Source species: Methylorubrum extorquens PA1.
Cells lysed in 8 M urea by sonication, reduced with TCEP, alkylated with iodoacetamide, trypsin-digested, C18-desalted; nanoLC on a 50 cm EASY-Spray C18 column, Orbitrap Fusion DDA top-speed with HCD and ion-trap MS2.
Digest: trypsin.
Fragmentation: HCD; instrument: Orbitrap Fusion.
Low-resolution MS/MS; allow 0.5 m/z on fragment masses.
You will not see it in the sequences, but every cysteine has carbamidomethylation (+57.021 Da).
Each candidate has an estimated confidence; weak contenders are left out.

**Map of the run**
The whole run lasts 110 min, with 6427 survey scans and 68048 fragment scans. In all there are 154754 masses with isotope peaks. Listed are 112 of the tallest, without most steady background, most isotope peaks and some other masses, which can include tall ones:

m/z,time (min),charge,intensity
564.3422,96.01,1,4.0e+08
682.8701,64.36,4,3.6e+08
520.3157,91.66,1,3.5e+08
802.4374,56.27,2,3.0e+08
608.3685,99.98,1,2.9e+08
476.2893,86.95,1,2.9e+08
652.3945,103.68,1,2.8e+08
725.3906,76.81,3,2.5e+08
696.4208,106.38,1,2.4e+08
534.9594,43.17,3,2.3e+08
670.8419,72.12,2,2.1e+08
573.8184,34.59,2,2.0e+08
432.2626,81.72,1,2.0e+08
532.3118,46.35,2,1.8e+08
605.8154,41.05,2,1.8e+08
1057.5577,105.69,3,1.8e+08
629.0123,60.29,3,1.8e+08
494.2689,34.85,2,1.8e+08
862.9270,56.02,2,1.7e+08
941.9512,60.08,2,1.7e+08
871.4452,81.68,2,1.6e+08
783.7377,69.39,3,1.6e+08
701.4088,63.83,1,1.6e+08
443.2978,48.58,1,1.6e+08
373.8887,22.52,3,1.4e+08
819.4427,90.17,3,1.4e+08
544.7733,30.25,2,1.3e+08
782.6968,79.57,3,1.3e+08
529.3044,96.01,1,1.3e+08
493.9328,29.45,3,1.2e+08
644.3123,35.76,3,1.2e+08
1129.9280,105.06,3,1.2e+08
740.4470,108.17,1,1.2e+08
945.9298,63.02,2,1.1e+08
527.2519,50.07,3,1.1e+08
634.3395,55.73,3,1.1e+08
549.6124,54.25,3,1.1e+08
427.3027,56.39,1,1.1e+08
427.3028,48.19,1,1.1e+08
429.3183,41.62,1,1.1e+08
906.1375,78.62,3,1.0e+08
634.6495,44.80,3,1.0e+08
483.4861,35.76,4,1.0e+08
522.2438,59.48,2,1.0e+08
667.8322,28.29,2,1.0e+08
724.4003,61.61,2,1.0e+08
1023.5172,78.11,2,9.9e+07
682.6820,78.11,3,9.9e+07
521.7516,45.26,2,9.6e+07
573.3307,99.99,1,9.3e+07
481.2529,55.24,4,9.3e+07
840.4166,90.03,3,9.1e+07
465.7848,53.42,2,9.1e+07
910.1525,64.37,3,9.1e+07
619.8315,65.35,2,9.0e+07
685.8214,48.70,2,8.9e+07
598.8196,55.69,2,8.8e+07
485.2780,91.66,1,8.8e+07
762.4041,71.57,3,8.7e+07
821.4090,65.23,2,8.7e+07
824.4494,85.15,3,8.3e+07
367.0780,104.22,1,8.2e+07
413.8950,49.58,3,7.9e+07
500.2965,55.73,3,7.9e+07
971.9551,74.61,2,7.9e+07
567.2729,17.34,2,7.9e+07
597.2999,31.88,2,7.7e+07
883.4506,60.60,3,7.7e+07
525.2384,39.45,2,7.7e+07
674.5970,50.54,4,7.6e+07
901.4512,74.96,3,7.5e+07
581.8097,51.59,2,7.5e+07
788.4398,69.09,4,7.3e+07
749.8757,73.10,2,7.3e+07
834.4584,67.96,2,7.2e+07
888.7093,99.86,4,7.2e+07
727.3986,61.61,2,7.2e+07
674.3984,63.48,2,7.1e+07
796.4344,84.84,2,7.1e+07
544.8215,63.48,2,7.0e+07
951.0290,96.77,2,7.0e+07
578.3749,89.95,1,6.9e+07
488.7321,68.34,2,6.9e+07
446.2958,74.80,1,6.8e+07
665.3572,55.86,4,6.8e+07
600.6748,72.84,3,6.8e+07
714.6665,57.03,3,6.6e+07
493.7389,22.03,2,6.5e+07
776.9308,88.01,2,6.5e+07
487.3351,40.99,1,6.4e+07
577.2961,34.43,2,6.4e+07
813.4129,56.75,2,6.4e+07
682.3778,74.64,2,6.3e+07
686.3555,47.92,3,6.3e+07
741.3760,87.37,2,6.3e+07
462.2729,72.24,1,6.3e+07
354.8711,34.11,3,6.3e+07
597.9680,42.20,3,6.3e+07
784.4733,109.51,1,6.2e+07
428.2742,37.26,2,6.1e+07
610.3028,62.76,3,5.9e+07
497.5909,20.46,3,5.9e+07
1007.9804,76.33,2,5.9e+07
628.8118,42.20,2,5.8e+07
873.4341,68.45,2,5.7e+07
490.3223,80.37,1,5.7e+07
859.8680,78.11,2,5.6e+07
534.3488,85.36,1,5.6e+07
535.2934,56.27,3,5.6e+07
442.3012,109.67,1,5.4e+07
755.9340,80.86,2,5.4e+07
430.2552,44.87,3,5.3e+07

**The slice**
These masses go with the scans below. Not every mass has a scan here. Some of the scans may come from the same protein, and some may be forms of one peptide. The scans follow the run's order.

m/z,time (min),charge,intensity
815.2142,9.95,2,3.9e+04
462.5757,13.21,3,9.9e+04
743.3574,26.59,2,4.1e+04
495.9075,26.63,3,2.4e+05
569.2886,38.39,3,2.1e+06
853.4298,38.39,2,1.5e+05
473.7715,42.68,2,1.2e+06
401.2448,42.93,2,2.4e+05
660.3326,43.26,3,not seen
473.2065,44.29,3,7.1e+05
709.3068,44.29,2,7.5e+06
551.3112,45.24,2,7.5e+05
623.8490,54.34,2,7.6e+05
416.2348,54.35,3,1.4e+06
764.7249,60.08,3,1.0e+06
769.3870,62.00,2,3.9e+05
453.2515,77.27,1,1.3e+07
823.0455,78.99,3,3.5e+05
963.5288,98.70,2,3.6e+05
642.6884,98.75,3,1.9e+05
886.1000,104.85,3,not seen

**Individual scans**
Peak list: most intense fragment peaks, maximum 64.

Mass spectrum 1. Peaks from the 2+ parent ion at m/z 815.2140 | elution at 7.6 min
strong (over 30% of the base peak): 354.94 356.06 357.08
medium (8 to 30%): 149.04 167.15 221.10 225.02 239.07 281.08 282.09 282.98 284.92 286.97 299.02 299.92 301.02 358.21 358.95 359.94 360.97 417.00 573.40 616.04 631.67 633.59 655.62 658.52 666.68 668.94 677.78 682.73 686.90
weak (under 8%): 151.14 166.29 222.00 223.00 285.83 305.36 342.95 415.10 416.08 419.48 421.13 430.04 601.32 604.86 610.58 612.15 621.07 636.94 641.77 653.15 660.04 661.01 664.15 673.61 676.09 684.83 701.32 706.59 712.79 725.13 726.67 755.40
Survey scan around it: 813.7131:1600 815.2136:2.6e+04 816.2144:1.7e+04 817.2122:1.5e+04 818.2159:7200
Marked peaks: -
Possible peptides: none found

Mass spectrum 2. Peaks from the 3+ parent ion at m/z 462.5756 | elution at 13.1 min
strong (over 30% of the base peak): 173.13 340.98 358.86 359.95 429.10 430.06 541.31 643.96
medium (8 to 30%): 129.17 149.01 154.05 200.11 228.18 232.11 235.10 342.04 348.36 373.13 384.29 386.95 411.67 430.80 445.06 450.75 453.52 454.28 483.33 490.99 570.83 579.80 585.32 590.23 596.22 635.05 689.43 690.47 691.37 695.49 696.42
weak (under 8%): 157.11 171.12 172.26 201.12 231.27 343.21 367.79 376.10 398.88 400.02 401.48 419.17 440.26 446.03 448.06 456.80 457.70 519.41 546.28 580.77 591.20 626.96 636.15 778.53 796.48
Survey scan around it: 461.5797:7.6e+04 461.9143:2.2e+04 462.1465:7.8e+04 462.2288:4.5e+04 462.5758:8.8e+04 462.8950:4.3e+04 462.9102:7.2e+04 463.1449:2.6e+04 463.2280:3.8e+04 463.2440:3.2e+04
Marked peaks: y1-H2O 157.11, a2 200.11, b2 228.18, y4^2 231.27, y2 232.11, b6^2 348.36, b3 384.29, b7^2 398.88, b4 483.33, y10-H2O^2 570.83, y10^2 579.80, y5 590.23, y5 M+1 591.20, y11^2 643.96, y6 691.37, b6 695.49, b7-H2O 778.53, b7 796.48
Possible peptides:
1. VQRVPDTETQGR 0.99
From: Peptide chain release factor 1 (prfA, A9W1A4, Methylorubrum extorquens)

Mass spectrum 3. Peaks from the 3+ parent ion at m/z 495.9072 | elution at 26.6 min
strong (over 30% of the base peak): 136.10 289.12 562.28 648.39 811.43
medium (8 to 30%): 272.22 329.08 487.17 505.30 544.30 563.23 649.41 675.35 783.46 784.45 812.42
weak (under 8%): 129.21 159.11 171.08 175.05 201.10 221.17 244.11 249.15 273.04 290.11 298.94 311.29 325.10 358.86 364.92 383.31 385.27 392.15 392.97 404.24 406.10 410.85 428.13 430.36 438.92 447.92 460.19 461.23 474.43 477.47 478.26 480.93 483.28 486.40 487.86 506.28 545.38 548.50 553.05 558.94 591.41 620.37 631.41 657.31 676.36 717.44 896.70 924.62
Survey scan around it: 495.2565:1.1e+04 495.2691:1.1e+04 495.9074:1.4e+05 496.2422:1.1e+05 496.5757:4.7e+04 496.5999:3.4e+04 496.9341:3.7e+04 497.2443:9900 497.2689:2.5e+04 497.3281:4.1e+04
Marked peaks: immonium Y 136.10, y2-NH3 272.22, y2 289.12, y3 404.24, y4 505.30, y4 M+1 506.28, y5-H2O 544.30, y5-H2O M+1 545.38, y5 562.28, y5 M+1 563.23, b5 591.41, b6 648.39, b6 M+1 649.41, y6 675.35, y6 M+1 676.36, a7 783.46, b7 811.43, b7 M+1 812.42, b8 924.62
Possible peptides:
1. ARAEYGYIGTDNR 0.99
From: Porin (KEC54_17605, A0A1P8QSD2, Methylorubrum extorquens)

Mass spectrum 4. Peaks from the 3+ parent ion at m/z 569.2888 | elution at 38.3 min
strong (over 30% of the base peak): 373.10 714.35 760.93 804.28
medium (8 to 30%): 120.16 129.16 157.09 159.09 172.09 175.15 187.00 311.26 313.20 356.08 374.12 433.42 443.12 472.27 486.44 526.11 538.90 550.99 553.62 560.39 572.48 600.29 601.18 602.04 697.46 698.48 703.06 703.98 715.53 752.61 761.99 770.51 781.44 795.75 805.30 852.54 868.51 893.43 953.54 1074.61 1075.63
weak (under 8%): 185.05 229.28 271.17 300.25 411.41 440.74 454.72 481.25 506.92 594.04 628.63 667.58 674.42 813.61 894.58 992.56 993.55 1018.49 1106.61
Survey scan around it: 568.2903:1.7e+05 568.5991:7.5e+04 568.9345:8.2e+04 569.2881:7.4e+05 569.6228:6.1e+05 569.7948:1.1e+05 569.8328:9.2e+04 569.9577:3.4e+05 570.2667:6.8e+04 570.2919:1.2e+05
Marked peaks: immonium F 120.16, y1-H2O 157.09, a2 159.09, y1 175.15, b2 or y3^2 187.00, y3 373.10, y3 M+1 374.12, y8^2 481.25, y4 486.44, b11^2 553.62, y5 600.29, y5 M+1 601.18, y11^2 or b12-H2O^2 602.04, b13^2 667.58, y13^2 703.06, y6 714.35, y15^2 804.28, y7 813.61, b9 893.43, b9 M+1 894.58, b10 992.56, y10 1074.61, y10 M+1 1075.63, b11 1106.61
Possible peptides:
1. VSDSDKGGFVNNIPTR 0.99
From: Porin (KEC54_17605, A0A1P8QSD2, Methylorubrum extorquens)

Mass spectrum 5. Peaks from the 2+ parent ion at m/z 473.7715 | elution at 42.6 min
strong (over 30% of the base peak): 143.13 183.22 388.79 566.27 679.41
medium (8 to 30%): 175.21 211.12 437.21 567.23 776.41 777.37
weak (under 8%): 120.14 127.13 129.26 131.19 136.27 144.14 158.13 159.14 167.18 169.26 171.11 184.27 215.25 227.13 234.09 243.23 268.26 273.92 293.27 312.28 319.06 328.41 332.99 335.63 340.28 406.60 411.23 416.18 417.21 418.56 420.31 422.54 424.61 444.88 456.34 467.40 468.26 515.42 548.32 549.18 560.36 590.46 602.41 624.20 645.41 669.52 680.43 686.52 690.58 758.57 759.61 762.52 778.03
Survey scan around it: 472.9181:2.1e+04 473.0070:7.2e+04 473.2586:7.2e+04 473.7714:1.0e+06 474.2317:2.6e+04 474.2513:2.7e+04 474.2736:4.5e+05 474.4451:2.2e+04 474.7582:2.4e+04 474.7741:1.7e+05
Marked peaks: a2 143.13, b2 171.11, y1 175.21, y5^2 340.28, y6^2 388.79, y3 437.21, y4 566.27, y4 M+1 567.23, a6 645.41, y5 679.41, y5 M+1 680.43, y6 776.41, y6 M+1 777.37
Possible peptides:
1. AVPIEYVR 0.99
From: Porin (KEC54_17605, A0A1P8QSD2, Methylorubrum extorquens)

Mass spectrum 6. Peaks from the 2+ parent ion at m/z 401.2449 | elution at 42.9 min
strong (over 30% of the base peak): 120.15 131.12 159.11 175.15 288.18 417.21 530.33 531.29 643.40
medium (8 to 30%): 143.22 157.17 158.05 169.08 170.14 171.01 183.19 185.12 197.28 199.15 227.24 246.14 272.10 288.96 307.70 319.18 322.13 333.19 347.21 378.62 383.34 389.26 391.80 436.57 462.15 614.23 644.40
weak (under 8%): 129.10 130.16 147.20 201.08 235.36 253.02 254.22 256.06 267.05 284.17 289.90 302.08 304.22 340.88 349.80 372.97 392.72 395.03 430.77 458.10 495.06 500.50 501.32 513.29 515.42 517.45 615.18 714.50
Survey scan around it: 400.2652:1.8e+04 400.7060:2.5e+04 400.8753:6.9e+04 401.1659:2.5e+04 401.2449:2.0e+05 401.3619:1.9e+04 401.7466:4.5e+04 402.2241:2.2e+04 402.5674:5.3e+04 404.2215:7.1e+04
Marked peaks: a2 131.12, y1-H2O 157.17, b2 159.11, y1 175.15, b3 272.10, y2 288.18, y5^2 322.13, y3 417.21, y4-NH3 513.29, y4 530.33, y4 M+1 531.29, y5 643.40, y5 M+1 644.40, y6 714.50
Possible peptides:
1. SAILEIR 0.80
2. ASLIELR 0.15
Different peptides fit this precursor.
From: Peptide chain release factor 1 (prfA, A9W1A4, Methylorubrum extorquens), if the peptide is right

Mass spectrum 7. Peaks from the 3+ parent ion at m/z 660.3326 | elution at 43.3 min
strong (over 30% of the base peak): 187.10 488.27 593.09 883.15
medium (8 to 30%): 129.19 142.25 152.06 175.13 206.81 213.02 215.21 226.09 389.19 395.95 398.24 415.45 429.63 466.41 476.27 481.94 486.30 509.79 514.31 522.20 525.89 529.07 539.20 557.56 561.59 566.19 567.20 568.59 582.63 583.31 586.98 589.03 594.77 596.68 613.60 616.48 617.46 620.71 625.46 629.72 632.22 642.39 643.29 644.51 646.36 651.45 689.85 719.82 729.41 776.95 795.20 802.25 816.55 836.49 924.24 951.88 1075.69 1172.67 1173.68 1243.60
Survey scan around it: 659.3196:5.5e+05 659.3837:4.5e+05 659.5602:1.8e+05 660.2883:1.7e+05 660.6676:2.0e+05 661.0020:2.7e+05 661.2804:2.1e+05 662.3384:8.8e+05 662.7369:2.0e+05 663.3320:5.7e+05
Marked peaks: y1 175.13, a2 187.10, b2 215.21, y3 389.19, y4 488.27, a5 514.31, b12^2 582.63, y12^2 586.98, y6 644.51, y16^2 776.95, y8 816.55, y18^2 883.15, y11 1075.69, y12 1172.67, y12 M+1 1173.68, y13 1243.60
Possible peptides:
1. ITPDDGHAPTGTGDGVVTIR 0.99
From: VCBS domain-containing protein (KEC54_00535, A0AAX3WF91, Methylorubrum extorquens)

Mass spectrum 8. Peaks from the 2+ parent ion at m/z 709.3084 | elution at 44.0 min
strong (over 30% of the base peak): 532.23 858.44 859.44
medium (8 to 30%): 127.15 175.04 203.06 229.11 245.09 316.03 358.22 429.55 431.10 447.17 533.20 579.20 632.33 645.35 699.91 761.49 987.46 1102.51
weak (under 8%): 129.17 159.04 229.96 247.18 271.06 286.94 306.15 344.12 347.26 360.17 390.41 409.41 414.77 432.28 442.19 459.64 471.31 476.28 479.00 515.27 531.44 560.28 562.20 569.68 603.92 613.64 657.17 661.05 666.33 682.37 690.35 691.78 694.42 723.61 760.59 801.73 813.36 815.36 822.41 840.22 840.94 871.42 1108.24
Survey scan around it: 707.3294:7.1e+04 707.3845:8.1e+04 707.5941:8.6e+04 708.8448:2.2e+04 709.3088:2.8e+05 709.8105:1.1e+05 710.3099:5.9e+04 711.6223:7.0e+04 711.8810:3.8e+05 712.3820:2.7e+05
Marked peaks: y1 or a2 175.04, b2 203.06, y2 306.15, b3 316.03, y8^2 429.55, b4 431.10, y4-NH3 515.27, y4 532.23, y4 M+1 533.20, b5 560.28, b6 657.17, y7 761.49, y8 858.44, y8 M+1 859.44, y9 987.46, y10 1102.51
Possible peptides:
1. AMIDEPGGDPEMR 0.99
From: Peptide chain release factor 1 (prfA, A9W1A4, Methylorubrum extorquens)

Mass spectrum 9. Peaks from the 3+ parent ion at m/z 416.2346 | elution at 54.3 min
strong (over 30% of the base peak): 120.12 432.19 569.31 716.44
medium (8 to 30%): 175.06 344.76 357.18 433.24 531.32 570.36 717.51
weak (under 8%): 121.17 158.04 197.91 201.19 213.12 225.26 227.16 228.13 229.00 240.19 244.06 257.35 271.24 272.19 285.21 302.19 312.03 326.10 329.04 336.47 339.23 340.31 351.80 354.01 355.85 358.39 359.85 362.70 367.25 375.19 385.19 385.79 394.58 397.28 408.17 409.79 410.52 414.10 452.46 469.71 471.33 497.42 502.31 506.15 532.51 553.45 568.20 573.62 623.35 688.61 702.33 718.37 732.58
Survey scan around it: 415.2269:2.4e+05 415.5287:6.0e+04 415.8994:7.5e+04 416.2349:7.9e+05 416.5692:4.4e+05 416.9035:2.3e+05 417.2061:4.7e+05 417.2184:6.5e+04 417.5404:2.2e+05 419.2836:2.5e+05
Marked peaks: immonium F 120.12, y1 175.06, b2 244.06, b3 357.18, y3 375.19, b7^2 408.17, y4 432.19, y4 M+1 433.24, y5 531.32, y5 M+1 532.51, b5 569.31, b5 M+1 570.36, b6 716.44, b6 M+1 717.51
Possible peptides:
1. SRLPDFVGSLR 0.99
From: Porin (KEC54_17605, A0A1P8QSD2, Methylorubrum extorquens)

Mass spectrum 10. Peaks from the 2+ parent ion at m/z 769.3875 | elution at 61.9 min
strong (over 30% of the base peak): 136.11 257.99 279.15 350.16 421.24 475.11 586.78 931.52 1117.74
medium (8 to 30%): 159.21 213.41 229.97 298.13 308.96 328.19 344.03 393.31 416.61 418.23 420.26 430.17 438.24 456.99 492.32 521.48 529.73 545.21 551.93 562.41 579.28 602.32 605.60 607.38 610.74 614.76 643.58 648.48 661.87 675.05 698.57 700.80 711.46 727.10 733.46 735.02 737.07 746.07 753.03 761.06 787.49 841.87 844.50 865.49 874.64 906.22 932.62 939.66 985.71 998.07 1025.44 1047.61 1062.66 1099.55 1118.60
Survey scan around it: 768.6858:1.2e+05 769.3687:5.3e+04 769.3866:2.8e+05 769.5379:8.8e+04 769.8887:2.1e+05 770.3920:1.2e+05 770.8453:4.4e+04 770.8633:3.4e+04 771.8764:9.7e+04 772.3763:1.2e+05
Marked peaks: immonium W 159.21, b2 279.15, b3 350.16, b4 421.24, a5 579.28, b5 607.38, y8 787.49, y9 874.64, y10 931.52, y10 M+1 932.62, y11 1117.74, y11 M+1 1118.60
Possible peptides:
1. YDAAWGSAQLSAAVK 0.99
From: Porin (KEC54_17605, A0A1P8QSD2, Methylorubrum extorquens)

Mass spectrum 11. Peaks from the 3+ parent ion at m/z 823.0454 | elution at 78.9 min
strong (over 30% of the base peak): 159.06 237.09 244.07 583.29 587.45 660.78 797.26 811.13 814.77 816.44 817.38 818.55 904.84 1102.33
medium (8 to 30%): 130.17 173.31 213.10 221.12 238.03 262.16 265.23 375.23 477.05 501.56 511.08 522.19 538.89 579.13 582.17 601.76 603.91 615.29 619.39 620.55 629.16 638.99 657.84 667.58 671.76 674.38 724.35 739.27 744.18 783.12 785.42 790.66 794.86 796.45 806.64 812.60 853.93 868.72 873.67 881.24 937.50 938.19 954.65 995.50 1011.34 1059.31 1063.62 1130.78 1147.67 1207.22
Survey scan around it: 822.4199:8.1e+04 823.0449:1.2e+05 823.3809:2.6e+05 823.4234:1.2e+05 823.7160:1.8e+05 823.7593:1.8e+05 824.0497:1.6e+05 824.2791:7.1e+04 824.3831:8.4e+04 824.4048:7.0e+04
Marked peaks: y1-NH3 130.17, immonium W 159.06, a2 237.09, b2 265.23, y5 583.29, y12^2 660.78, y20^2 1102.33
Possible peptides:
1. TYGSFTFNETTGAWSYALDHAK 0.60
From: VCBS domain-containing protein (KEC54_00535, A0AAX3WF91, Methylorubrum extorquens), if the peptide is right

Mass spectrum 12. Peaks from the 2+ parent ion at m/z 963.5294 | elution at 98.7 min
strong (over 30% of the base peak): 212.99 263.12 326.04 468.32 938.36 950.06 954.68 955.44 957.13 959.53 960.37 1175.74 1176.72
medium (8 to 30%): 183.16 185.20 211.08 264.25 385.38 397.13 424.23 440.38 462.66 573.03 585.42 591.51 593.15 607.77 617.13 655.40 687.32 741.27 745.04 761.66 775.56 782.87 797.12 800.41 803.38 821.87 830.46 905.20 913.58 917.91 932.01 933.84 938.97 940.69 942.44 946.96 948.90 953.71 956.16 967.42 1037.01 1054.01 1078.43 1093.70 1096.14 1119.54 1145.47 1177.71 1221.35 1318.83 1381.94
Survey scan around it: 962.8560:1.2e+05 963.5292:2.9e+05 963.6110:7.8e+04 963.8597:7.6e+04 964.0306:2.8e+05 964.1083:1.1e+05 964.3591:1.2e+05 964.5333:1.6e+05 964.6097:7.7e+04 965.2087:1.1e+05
Marked peaks: a2 185.20, b2 212.99, y2 263.12, b6-H2O 591.51, y16^2 821.87, b9-H2O 830.46, prec-H2O^2 954.68, prec-NH3^2 955.44, y10 1078.43, y11 1175.74
Possible peptides:
1. VLAPLDAAPGGTSRFPLPF 0.90
From: Putative diacylglycerol kinase (TK0001_4434, A0A2N9AUN2, Methylorubrum extorquens)

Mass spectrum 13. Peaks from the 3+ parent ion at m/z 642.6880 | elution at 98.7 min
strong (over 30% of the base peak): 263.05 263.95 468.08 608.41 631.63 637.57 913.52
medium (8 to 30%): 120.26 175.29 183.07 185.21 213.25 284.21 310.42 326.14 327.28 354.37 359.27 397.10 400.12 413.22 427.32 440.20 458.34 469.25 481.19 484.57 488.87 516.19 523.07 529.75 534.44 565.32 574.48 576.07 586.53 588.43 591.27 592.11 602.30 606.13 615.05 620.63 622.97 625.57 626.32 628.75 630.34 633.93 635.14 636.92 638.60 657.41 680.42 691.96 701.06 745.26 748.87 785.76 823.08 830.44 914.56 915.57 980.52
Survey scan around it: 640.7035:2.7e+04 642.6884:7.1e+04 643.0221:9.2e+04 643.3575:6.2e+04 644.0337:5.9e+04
Marked peaks: immonium F 120.26, a2 185.21, b2 213.25, y2 263.05, b3 284.21, b13^2 576.07, y11^2 588.43, prec-H2O^3 636.92, b7 680.42
Possible peptides:
1. VLAPLDAAPGGTSRFPLPF 0.90
From: Putative diacylglycerol kinase (TK0001_4434, A0A2N9AUN2, Methylorubrum extorquens)

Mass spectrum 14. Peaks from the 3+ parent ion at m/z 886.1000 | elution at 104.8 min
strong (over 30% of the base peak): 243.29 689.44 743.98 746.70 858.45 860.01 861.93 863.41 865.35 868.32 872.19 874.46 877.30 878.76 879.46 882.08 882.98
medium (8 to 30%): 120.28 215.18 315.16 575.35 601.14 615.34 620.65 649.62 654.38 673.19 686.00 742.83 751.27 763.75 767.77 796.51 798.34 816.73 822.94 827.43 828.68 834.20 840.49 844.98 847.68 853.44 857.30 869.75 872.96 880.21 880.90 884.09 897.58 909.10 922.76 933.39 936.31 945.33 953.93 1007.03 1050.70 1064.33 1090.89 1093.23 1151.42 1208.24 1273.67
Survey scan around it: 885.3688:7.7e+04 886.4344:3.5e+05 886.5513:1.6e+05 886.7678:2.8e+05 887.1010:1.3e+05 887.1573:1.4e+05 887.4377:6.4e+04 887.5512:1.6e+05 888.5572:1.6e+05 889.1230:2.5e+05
Marked peaks: immonium F 120.28, a2 215.18, b2 243.29, y12^2 798.34, y13^2 847.68, prec-H2O^3 880.21, y15^2 933.39, y16^2 1007.03, y17^2 1050.70, y19^2 1151.42, y9 1273.67
Possible peptides:
1. IELSNSFTAVASYLHYWSPEWR 0.90
From: Porin (KEC54_17605, A0A1P8QSD2, Methylorubrum extorquens)

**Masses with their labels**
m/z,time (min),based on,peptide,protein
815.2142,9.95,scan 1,not assigned,-
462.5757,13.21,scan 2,VQRVPDTETQGR,prfA
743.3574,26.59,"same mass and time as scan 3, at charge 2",ARAEYGYIGTDNR,Porin (A0A1P8QSD2)
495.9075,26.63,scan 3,ARAEYGYIGTDNR,Porin (A0A1P8QSD2)
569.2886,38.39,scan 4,VSDSDKGGFVNNIPTR,Porin (A0A1P8QSD2)
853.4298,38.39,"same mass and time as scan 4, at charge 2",VSDSDKGGFVNNIPTR,Porin (A0A1P8QSD2)
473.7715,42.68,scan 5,AVPIEYVR,Porin (A0A1P8QSD2)
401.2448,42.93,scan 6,SAILEIR (uncertain),"prfA, if the peptide is right"
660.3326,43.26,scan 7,ITPDDGHAPTGTGDGVVTIR,VCBS domain-containing protein (A0AAX3WF91)
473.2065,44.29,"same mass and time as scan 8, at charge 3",AMIDEPGGDPEMR,prfA
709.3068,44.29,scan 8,AMIDEPGGDPEMR,prfA
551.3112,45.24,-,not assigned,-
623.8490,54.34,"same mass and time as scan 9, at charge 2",SRLPDFVGSLR,Porin (A0A1P8QSD2)
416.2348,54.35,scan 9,SRLPDFVGSLR,Porin (A0A1P8QSD2)
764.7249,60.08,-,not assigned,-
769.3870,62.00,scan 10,YDAAWGSAQLSAAVK,Porin (A0A1P8QSD2)
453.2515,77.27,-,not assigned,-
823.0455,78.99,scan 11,TYGSFTFNETTGAWSYALDHAK (uncertain),"VCBS domain-containing protein (A0AAX3WF91), if the peptide is right"
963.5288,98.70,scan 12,VLAPLDAAPGGTSRFPLPF,Putative diacylglycerol kinase (A0A2N9AUN2)
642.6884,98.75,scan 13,VLAPLDAAPGGTSRFPLPF,Putative diacylglycerol kinase (A0A2N9AUN2)
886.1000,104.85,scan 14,IELSNSFTAVASYLHYWSPEWR,Porin (A0A1P8QSD2)

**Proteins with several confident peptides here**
- Scans 2 and 8: 2 peptides of Peptide chain release factor 1 (prfA, A9W1A4, Methylorubrum extorquens). These scans cover residues 65-77 and 186-197 of its 361 residues. Scan 6 may belong here too.
- Scans 3, 4, 5, 9, 10 and 14: 6 peptides of Porin (KEC54_17605, A0A1P8QSD2, Methylorubrum extorquens). These scans cover residues 31-38, 63-75, 270-295, 410-431 and 520-535 of its 553 residues.